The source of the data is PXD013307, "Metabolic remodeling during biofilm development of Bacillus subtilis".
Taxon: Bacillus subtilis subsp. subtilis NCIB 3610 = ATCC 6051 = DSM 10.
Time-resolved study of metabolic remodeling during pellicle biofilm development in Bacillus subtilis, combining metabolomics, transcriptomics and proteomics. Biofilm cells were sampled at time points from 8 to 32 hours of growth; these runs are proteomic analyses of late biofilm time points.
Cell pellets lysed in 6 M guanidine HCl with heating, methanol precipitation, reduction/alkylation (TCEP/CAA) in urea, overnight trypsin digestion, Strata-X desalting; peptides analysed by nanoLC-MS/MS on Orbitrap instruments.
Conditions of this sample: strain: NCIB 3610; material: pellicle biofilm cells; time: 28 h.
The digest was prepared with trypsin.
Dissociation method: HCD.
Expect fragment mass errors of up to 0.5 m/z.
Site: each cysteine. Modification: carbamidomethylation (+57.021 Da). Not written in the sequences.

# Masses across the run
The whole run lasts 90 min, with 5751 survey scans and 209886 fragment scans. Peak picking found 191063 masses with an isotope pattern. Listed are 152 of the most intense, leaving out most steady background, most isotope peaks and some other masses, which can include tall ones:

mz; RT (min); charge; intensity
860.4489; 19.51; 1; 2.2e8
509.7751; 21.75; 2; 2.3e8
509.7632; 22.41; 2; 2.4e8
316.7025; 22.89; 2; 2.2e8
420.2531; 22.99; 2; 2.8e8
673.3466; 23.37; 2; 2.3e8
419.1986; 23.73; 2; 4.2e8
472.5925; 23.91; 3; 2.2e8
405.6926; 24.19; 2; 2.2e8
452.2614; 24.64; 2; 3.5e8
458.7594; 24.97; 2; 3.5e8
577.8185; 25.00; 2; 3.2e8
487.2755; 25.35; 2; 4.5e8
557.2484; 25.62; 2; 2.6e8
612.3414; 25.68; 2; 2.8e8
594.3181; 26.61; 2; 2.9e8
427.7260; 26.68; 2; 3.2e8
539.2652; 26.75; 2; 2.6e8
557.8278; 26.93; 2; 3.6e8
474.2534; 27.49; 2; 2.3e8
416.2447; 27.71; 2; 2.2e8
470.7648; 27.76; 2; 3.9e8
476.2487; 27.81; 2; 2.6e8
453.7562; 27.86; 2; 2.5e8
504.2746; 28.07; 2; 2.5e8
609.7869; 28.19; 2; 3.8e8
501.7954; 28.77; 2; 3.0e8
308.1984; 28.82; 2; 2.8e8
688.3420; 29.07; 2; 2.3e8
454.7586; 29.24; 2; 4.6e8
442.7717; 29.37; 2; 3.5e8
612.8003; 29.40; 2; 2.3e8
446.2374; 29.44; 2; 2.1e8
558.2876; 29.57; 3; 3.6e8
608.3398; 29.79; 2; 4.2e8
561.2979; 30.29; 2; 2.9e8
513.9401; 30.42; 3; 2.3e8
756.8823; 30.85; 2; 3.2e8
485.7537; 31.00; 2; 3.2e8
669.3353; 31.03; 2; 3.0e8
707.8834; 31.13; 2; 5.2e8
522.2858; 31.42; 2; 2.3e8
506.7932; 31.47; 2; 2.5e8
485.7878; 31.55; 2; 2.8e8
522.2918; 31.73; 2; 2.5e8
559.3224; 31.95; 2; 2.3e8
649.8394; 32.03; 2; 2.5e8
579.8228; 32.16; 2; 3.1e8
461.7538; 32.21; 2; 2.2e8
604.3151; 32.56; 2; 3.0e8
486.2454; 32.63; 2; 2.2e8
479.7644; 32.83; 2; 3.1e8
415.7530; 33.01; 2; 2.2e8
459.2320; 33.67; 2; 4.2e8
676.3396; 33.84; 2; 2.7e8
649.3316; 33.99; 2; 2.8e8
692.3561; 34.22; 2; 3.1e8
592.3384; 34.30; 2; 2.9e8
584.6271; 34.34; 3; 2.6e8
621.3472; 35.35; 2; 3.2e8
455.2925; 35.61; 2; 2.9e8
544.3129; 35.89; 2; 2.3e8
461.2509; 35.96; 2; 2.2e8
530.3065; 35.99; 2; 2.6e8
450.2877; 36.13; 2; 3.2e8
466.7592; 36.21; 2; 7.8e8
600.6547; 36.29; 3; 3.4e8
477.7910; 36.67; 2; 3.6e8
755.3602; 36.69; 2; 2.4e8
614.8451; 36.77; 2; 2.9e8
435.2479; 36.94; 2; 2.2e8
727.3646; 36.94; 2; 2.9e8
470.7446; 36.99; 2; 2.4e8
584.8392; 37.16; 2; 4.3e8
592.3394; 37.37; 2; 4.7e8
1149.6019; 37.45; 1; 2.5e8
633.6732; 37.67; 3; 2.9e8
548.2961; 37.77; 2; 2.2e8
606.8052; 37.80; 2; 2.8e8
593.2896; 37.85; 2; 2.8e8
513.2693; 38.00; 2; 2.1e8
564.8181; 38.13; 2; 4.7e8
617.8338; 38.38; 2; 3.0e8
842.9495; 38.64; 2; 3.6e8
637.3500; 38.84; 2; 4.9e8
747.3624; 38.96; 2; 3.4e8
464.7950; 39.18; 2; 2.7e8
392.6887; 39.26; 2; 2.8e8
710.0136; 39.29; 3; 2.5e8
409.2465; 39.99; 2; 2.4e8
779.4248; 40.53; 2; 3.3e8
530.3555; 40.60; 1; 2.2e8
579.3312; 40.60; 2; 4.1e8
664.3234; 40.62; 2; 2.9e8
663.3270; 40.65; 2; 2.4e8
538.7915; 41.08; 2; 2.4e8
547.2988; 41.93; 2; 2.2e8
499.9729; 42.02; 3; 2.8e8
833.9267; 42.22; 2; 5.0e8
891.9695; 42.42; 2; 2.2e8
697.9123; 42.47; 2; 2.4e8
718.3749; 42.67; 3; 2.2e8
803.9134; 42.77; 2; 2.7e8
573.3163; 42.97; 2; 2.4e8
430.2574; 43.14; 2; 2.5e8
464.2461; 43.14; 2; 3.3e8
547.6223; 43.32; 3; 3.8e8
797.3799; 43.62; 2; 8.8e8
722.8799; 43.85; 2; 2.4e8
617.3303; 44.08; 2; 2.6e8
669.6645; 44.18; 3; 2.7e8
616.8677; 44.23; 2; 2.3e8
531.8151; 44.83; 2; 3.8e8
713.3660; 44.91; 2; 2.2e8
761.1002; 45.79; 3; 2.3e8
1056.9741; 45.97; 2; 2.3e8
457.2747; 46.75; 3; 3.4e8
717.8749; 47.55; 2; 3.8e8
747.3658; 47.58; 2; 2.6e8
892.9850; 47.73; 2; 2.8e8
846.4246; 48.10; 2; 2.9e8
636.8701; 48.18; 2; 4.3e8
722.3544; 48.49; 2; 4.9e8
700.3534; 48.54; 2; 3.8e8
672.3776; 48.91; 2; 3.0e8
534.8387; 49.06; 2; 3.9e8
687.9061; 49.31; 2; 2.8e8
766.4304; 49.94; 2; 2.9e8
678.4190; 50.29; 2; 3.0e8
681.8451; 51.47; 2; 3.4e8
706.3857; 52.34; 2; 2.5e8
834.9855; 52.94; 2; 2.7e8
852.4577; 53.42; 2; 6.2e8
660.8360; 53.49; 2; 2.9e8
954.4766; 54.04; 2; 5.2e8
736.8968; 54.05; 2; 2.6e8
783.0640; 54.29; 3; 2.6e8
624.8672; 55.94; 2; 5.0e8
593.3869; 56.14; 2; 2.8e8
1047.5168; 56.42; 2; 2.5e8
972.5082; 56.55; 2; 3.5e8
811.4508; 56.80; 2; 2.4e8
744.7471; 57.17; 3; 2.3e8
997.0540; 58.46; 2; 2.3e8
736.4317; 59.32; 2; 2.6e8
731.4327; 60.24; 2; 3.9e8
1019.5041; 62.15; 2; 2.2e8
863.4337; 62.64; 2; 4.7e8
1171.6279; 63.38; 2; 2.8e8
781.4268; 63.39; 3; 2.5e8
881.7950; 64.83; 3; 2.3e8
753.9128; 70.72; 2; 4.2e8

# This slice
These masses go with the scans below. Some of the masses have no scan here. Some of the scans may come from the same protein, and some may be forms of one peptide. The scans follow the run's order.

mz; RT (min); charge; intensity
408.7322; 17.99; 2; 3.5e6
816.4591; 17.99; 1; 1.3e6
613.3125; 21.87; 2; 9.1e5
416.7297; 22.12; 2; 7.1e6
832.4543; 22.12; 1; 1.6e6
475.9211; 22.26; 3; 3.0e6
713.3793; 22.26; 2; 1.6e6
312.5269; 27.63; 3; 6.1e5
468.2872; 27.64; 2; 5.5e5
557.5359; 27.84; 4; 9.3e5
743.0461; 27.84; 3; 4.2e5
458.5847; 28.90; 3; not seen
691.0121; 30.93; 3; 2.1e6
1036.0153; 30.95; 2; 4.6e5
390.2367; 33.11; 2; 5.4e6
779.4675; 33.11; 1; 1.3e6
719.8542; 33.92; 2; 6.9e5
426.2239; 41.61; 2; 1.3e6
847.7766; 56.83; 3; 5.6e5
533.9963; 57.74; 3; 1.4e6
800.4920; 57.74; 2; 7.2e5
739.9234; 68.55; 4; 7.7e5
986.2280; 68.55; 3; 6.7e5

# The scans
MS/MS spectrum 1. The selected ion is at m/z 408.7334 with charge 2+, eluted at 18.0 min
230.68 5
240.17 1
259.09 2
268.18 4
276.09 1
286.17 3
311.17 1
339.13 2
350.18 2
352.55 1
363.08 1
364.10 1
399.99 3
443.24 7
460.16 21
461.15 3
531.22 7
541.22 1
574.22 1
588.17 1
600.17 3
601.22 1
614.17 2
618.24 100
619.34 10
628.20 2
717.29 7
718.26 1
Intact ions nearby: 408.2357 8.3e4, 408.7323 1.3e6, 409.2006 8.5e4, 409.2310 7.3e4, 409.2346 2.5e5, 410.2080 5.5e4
Explained peaks:
230.68 → y4++
268.18 → b3-H2O
286.17 → b3
443.24 → y4-NH3
460.16 → y4
461.15 → y4 isotope
531.22 → y5
600.17 → y6-H2O
618.24 → y6
619.34 → y6 isotope
717.29 → y7
718.26 → y7 isotope
Proposed peptide: VVSAPSTR [secure, 99%]
Protein: Acetolactate synthase small subunit (ilvH, P37252)

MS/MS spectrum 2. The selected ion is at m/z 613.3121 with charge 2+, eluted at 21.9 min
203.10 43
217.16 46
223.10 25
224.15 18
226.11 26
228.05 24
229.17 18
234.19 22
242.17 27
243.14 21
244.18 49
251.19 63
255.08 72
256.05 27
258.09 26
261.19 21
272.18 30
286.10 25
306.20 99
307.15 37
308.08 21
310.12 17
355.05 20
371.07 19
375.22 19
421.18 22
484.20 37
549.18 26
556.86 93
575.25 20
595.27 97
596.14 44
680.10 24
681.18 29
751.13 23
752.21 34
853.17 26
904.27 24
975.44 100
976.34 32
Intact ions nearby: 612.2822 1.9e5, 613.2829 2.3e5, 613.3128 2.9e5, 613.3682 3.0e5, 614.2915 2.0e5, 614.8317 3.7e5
Explained peaks:
223.10 → a2
251.19 → b2
375.22 → y3
556.86 → y10++
575.25 → y5
975.44 → y9
976.34 → y9 isotope
Proposed peptide: IHGDVEAESIR [secure, 99%]
Protein: Uncharacterized protein YhbE (yhbE, P39132)

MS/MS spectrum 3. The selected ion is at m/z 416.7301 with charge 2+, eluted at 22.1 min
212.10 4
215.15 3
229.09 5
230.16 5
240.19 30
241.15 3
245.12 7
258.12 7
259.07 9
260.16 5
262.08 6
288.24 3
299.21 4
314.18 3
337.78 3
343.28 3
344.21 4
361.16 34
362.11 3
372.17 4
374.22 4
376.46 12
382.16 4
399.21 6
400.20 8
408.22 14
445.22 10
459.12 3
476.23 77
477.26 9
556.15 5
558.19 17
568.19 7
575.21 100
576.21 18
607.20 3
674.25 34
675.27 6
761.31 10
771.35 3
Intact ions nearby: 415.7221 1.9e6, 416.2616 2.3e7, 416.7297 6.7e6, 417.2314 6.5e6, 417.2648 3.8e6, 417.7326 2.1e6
Explained peaks:
240.19 → b3-H2O
245.12 → y2-NH3
258.12 → b3
262.08 → y2
288.24 → y5++
337.78 → y6++
344.21 → y3-NH3
361.16 → y3
362.11 → y3 isotope
459.12 → y4-NH3
476.23 → y4
477.26 → y4 isotope
558.19 → y5-NH3
575.21 → y5
576.21 → y5 isotope
674.25 → y6
675.27 → y6 isotope
761.31 → y7
Proposed peptide: ASVVDVSR [secure, 99%]
Protein: Acetolactate synthase small subunit (ilvH, P37252)

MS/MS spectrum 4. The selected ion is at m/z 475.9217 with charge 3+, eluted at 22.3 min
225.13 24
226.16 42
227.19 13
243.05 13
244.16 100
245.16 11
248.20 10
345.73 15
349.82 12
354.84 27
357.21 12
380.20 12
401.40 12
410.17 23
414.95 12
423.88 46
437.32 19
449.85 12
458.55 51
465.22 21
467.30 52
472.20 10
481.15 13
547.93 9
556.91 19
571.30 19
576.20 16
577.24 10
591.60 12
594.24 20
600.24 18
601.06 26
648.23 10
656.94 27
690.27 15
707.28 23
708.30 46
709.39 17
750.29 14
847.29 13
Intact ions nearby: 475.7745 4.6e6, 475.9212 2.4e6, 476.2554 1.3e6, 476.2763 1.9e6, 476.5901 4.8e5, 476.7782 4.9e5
Explained peaks:
226.16 → b4++
248.20 → y2
354.84 → b6-H2O++
423.88 → y7++
472.20 → y4
556.91 → y9++
600.24 → y10++
656.94 → y11++
847.29 → y7
Proposed peptide: ILSHQFVESHTK [secure, 99%]
Protein: Uncharacterized protein YpeP (ypeP, P54164)

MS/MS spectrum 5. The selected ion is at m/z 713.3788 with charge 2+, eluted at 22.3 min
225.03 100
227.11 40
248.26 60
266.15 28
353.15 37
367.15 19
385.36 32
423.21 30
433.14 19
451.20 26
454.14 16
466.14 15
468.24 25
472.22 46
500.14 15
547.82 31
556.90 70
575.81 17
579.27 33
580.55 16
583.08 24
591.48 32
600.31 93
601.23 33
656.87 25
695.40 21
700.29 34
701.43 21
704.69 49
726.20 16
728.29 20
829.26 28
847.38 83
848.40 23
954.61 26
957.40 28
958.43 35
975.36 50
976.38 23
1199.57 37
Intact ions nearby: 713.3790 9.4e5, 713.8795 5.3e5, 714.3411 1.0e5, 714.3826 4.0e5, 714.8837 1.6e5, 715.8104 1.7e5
The same neutral mass as scan 4, at another charge and at about the same time. Recurring here: that scan's y2, y4, y7, y9++, y10++ and y11++.
Explained peaks:
227.11 → b2
248.26 → y2
367.15 → y3-H2O
385.36 → y3
423.21 → a4
433.14 → b4-H2O
451.20 → b4
454.14 → y4-H2O
472.22 → y4
556.90 → y9++
579.27 → b5
600.31 → y10++
656.87 → y11++
700.29 → y6
704.69 → parent-H2O++
726.20 → b6
847.38 → y7
848.40 → y7 isotope
957.40 → y8-H2O
975.36 → y8
976.38 → y8 isotope
1199.57 → y10
Proposed peptide: ILSHQFVESHTK [secure, 99%]
Protein: Uncharacterized protein YpeP (ypeP, P54164)

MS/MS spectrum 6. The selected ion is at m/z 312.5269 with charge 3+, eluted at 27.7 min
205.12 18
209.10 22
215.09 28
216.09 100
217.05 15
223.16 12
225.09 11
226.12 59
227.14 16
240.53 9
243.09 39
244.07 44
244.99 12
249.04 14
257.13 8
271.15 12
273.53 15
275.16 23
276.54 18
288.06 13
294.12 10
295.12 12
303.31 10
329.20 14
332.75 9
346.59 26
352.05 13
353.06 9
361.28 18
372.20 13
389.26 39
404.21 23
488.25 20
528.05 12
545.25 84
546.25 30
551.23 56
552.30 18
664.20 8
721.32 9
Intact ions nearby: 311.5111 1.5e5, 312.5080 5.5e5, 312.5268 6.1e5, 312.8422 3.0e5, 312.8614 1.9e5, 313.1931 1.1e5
Explained peaks:
215.09 → b2
244.07 → a3
303.31 → y2
332.75 → y5++
361.28 → y6++
404.21 → y3
551.23 → y4
552.30 → y4 isotope
664.20 → y5
721.32 → y6
Proposed peptide: ITGLFTKR [secure, 99%]
Protein: Acetolactate synthase small subunit (ilvH, P37252)

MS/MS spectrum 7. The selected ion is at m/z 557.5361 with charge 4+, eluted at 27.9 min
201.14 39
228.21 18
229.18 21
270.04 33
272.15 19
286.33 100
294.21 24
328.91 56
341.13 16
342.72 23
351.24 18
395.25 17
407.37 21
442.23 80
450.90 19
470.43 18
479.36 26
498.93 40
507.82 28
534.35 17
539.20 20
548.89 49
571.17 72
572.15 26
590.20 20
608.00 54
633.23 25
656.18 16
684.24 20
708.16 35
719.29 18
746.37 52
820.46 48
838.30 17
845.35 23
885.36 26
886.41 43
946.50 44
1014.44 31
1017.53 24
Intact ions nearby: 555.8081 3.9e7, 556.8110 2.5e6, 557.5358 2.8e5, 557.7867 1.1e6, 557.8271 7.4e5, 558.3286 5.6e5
Explained peaks:
229.18 → b3++
286.33 → b4++
294.21 → b2
342.72 → b5++
407.37 → b6++
450.90 → b7++
479.36 → y9++
507.82 → y10++
571.17 → b4
572.15 → b4 isotope
590.20 → y6
608.00 → y12++
684.24 → b5
708.16 → y14++
719.29 → y7
820.46 → y8
886.41 → y17++
1014.44 → y10
Proposed peptide: RHYNIESITVGHTETAGVSR [secure, 99%]
Protein: Acetolactate synthase small subunit (ilvH, P37252)

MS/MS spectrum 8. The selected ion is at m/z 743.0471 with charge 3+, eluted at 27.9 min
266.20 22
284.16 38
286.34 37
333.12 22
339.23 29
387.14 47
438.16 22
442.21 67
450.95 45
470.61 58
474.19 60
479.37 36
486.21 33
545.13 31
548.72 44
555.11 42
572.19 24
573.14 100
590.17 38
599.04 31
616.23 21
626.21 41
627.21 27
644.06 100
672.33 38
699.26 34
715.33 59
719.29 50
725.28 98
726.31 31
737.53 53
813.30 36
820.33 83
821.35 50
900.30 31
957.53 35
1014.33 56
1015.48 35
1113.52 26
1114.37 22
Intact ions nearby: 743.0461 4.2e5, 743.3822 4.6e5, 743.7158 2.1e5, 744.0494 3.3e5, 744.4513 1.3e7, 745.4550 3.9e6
The same neutral mass as scan 7, at another charge and at about the same time. The peaks in common include that scan's b4++, y6, y7, y8, y9++ and y10.
Explained peaks:
266.20 → a2
286.34 → b4++
333.12 → y10-H2O+++ or y10-NH3+++
339.23 → y10+++
479.37 → y9++
572.19 → y6-H2O
590.17 → y6
719.29 → y7
813.30 → b6
820.33 → y8
821.35 → y8 isotope
900.30 → b7
957.53 → y9
1014.33 → y10
1015.48 → y10 isotope
1113.52 → y11
1114.37 → y11 isotope
Proposed peptide: RHYNIESITVGHTETAGVSR [probable, 90%]
Protein: Acetolactate synthase small subunit (ilvH, P37252)

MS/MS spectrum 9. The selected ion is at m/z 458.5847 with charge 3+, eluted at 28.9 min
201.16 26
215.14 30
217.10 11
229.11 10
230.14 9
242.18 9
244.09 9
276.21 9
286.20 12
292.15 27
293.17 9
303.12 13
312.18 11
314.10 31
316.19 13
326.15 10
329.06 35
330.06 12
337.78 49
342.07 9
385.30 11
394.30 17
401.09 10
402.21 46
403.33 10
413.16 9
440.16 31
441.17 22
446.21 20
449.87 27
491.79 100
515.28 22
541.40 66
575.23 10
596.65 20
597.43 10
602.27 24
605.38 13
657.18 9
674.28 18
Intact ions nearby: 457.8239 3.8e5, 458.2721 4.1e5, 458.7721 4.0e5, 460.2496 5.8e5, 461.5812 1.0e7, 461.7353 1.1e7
Explained peaks:
201.16 → b2
303.12 → y2
316.19 → b3
402.21 → y3
403.33 → y3 isotope
515.28 → y4
602.27 → y5
Proposed peptide: VTDITNQSIVQR [secure, 99%]
Protein: Acetolactate synthase small subunit (ilvH, P37252)

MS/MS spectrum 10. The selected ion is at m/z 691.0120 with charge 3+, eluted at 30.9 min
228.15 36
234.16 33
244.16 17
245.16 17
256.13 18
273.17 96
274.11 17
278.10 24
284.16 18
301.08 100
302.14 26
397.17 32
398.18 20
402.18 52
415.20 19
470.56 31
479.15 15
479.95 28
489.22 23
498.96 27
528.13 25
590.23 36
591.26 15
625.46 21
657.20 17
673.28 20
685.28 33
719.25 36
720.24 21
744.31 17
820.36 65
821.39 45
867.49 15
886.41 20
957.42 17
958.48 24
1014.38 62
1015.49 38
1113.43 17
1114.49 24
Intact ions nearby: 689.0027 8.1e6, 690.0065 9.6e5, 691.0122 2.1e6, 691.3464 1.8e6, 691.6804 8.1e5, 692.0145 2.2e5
Relative to scan 7, this peptide measures about 156.10 Da lighter. Recurring here: that scan's y6, y7, y8, y9++, y10 and y17++. Moved by the same mass: that scan's b4 to 415.20 (b3 here), b5 to 528.13 (b4 here).
Explained peaks:
244.16 → y2-H2O
245.16 → y5++ or y2-NH3
273.17 → a2
301.08 → b2
397.17 → b3-H2O
415.20 → b3
479.15 → y9++
479.95 → b8++
489.22 → y5
528.13 → b4
590.23 → y6
591.26 → y6 isotope
657.20 → b5
685.28 → parent-H2O+++
719.25 → y7
720.24 → y7 isotope
744.31 → b6
820.36 → y8
886.41 → y17++
957.42 → y9
958.48 → b8 or y18-H2O++
1014.38 → y10
1015.49 → y10 isotope
1113.43 → y11
1114.49 → b10
Proposed peptide: HYNIESITVGHTETAGVSR [secure, 99%]
Protein: Acetolactate synthase small subunit (ilvH, P37252)

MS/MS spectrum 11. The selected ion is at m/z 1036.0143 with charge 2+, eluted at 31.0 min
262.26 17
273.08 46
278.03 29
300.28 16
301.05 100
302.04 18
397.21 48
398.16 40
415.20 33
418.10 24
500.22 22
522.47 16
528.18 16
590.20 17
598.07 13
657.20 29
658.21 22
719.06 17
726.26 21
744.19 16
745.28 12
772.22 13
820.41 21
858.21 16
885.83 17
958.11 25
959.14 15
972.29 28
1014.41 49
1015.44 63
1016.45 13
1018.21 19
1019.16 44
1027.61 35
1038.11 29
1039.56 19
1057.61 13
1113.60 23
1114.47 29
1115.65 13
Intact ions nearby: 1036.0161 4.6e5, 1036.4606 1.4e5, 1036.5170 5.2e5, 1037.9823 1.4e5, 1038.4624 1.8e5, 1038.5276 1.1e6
The same neutral mass as scan 10, in a different charge state and at about the same time. Shared peaks include scan 10's b5, b6, b10, y6, y7, y8, y10 and y11.
Explained peaks:
262.26 → y2
273.08 → a2
301.05 → b2
397.21 → b3-H2O
415.20 → b3
418.10 → y4
500.22 → a4
528.18 → b4
590.20 → y6
657.20 → b5
719.06 → y7
726.26 → b6-H2O
744.19 → b6
772.22 → y15++
820.41 → y8
885.83 → y17++
1014.41 → y10
1039.56 → b9-H2O
1057.61 → b9
1113.60 → y11
1114.47 → b10
1115.65 → b10 isotope
Proposed peptide: HYNIESITVGHTETAGVSR [secure, 99%]
Protein: Acetolactate synthase small subunit (ilvH, P37252)

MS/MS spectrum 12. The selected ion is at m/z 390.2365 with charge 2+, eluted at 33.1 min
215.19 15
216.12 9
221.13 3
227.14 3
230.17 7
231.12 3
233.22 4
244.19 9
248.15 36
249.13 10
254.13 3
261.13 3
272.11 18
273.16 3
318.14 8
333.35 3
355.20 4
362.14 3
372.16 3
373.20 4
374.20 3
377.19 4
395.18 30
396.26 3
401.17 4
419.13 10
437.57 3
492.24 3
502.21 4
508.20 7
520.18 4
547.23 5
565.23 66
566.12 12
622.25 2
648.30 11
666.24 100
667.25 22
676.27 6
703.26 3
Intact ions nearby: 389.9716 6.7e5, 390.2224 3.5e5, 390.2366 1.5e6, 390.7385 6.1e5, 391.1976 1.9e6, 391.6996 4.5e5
Relative to scan 6, this peptide measures about 156.10 Da lighter. Recurring here: that scan's b2. Moved by the same mass: that scan's y3 to 248.15 (y2 here), y4 to 395.18 (y3 here), y5 to 508.20 (y4 here), y6 to 565.23 (y5 here).
Explained peaks:
215.19 → b2
230.17 → y2-H2O
244.19 → a3
248.15 → y2
254.13 → b3-H2O
272.11 → b3
377.19 → y3-H2O
395.18 → y3
396.26 → y3 isotope
508.20 → y4
547.23 → y5-H2O
565.23 → y5
566.12 → y5 isotope
648.30 → y6-H2O
666.24 → y6
667.25 → y6 isotope
Proposed peptide: ITGLFTK [secure, 99%]
Protein: Acetolactate synthase small subunit (ilvH, P37252)

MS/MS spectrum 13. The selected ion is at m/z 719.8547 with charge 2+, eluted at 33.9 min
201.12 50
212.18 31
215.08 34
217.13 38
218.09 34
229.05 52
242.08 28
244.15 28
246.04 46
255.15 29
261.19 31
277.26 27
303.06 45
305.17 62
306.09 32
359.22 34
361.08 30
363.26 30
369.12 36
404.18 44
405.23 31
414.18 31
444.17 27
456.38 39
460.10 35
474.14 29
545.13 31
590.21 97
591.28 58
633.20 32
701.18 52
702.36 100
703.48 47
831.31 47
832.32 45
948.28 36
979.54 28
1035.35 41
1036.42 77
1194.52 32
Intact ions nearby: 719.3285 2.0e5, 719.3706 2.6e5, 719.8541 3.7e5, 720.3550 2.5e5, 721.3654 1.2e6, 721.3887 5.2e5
Explained peaks:
229.05 → b2-NH3
246.04 → b2
303.06 → b3
305.17 → y3
404.18 → y4
444.17 → b5-NH3
590.21 → y6
831.31 → y8
1035.35 → b10 or y10
Proposed peptide: MNGTGFIQGEVSAK [secure, 99%]
Protein: Uncharacterized protein YhbE (yhbE, P39132)

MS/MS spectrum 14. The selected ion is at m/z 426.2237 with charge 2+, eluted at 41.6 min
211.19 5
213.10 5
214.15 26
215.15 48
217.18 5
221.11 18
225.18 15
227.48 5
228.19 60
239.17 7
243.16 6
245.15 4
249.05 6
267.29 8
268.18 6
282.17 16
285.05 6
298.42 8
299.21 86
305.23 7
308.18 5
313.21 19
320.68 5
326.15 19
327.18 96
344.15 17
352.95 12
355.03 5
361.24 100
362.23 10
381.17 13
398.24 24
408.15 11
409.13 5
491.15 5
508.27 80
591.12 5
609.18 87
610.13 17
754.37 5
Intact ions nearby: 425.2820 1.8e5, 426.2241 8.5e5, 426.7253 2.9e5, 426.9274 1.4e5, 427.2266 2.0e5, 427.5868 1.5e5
Explained peaks: no assignments
Proposed peptide: unassigned

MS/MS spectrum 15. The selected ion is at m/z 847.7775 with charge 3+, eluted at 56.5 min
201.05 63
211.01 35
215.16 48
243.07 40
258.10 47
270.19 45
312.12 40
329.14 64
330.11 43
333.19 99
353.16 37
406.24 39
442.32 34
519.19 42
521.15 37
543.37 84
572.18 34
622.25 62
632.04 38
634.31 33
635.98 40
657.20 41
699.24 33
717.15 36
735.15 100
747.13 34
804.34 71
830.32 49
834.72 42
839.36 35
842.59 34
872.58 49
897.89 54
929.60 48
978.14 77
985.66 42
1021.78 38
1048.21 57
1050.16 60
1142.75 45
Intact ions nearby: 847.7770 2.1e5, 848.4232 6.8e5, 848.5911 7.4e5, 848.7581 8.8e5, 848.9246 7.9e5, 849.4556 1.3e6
Explained peaks: no assignments
Proposed peptide: not identified

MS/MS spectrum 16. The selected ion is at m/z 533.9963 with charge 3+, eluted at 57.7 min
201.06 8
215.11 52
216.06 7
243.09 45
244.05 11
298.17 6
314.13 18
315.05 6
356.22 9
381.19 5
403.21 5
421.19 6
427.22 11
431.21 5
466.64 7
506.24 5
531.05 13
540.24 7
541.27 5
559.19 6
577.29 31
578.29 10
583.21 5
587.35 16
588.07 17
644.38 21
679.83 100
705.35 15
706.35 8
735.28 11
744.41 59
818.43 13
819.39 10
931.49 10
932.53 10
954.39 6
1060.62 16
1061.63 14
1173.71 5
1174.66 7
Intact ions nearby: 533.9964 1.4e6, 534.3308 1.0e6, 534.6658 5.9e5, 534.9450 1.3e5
Explained peaks:
215.11 → a2
243.09 → b2
314.13 → b3
427.22 → b4
531.05 → y9++
540.24 → b5
559.19 → y5-H2O
577.29 → y5
578.29 → y5 isotope
587.35 → y10++
644.38 → y11++
679.83 → y12++
705.35 → y6
706.35 → y6 isotope
744.41 → y13++
818.43 → y7
931.49 → y8
1060.62 → y9
1061.63 → y9 isotope
1173.71 → y10
Proposed peptide: IEALIELLKPYGIK [secure, 99%]
Protein: Acetolactate synthase small subunit (ilvH, P37252)

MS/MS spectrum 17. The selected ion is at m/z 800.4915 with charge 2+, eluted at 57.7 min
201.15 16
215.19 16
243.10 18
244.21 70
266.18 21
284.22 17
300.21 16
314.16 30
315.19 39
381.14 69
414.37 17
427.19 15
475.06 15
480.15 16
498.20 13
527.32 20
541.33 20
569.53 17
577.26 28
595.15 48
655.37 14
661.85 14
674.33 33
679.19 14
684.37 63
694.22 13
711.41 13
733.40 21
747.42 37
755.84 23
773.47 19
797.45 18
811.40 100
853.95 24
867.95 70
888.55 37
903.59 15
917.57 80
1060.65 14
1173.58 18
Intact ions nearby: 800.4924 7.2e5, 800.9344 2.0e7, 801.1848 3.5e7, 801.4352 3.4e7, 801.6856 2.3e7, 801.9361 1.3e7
Same neutral mass as scan 16, in a different charge state and at about the same time. Recurring here: that scan's b2, b3, b4, y5, y9 and y10.
Explained peaks:
215.19 → a2
243.10 → b2
300.21 → y3-NH3
314.16 → b3
427.19 → b4
480.15 → y4
577.26 → y5
1060.65 → y9
1173.58 → y10
Proposed peptide: IEALIELLKPYGIK [probable, 90%]
Protein: Acetolactate synthase small subunit (ilvH, P37252)

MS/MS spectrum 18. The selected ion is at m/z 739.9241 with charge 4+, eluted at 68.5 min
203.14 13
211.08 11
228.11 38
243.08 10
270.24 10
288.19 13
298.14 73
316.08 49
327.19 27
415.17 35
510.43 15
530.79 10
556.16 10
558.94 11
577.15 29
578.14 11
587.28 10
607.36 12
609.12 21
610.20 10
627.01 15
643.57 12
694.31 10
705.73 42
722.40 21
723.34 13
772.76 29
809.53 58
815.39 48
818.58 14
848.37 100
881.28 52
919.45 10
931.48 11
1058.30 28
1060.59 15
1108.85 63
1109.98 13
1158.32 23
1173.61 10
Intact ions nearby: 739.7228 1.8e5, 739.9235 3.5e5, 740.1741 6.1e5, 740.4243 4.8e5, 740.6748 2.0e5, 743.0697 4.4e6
Compared with scan 17, this peptide measures about 1356.70 Da heavier. Shared peaks include scan 17's y5, y9 and y10.
Explained peaks:
203.14 → b2
243.08 → y2-NH3
288.19 → a3
298.14 → b3-H2O
316.08 → b3
415.17 → b4
530.79 → y9++
577.15 → y5
578.14 → y5 isotope
587.28 → y10++
705.73 → y19+++ or y6
772.76 → y21+++
815.39 → y22+++
818.58 → y7
848.37 → y23+++
931.48 → y8
1058.30 → y19++
1060.59 → y9
1108.85 → y20++
1158.32 → y21++
1173.61 → y10
Proposed peptide: DSIVVQVTGESNKIEALIELLKPYGIK [secure, 99%]
Protein: Acetolactate synthase small subunit (ilvH, P37252)

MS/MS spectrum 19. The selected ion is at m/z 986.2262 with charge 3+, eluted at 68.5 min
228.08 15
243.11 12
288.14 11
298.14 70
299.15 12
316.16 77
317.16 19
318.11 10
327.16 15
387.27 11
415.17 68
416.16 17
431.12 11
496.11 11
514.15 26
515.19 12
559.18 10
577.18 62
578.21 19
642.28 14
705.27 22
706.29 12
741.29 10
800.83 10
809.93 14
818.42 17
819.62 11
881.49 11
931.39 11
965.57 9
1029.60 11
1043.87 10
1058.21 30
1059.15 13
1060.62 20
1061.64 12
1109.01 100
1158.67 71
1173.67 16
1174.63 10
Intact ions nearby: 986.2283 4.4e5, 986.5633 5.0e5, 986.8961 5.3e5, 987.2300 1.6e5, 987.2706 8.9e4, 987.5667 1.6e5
Same neutral mass as scan 18, in a different charge state and at about the same time. Recurring here: scan 18's b3, b4, y5, y7, y9, y10, y19++ and y20++.
Explained peaks:
243.11 → y2-NH3
288.14 → a3
298.14 → b3-H2O
316.16 → b3
317.16 → y3
415.17 → b4
416.16 → b4 isotope
514.15 → b5
515.19 → b5 isotope
559.18 → y5-H2O
577.18 → y5
578.21 → y5 isotope
642.28 → b6
705.27 → y6
706.29 → y6 isotope
741.29 → b7
800.83 → b15++ or y14++
818.42 → y7
819.62 → y7 isotope
881.49 → b9-H2O or y24+++
965.57 → y17++
1029.60 → y18++
1058.21 → y19++
1060.62 → y9
1061.64 → y9 isotope
1109.01 → y20++
1173.67 → y10
1174.63 → y10 isotope
Proposed peptide: DSIVVQVTGESNKIEALIELLKPYGIK [secure, 99%]
Protein: Acetolactate synthase small subunit (ilvH, P37252)

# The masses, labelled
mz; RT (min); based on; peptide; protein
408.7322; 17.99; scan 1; VVSAPSTR; ilvH
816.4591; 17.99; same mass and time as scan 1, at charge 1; VVSAPSTR; ilvH
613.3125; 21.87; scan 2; IHGDVEAESIR; yhbE
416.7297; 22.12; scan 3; ASVVDVSR; ilvH
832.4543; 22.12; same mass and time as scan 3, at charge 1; ASVVDVSR; ilvH
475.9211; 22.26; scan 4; ILSHQFVESHTK; ypeP
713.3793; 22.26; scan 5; ILSHQFVESHTK; ypeP
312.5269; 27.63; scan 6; ITGLFTKR; ilvH
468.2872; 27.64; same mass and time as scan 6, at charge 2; ITGLFTKR; ilvH
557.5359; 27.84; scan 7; RHYNIESITVGHTETAGVSR; ilvH
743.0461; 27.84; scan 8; RHYNIESITVGHTETAGVSR; ilvH
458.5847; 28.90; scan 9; VTDITNQSIVQR; ilvH
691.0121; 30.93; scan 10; HYNIESITVGHTETAGVSR; ilvH
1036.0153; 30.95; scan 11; HYNIESITVGHTETAGVSR; ilvH
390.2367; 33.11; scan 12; ITGLFTK; ilvH
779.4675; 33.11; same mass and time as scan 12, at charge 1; ITGLFTK; ilvH
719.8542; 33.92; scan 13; MNGTGFIQGEVSAK; yhbE
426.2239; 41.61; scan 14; not assigned; -
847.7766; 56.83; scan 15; not assigned; -
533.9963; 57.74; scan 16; IEALIELLKPYGIK; ilvH
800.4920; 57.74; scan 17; IEALIELLKPYGIK; ilvH
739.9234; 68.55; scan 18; DSIVVQVTGESNKIEALIELLKPYGIK; ilvH
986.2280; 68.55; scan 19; DSIVVQVTGESNKIEALIELLKPYGIK; ilvH

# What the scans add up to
- Scans 1, 3, 6, 7, 8, 9, 10, 11, 12, 16, 17, 18 and 19: 9 peptides of Acetolactate synthase small subunit (ilvH, P37252). These scans cover residues 19-45, 74-85, 92-99 and 111-145 of its 172 residues.
- Scans 2 and 13: 2 peptides of Uncharacterized protein YhbE (yhbE, P39132). These scans cover residues 65-89 of its 237 residues.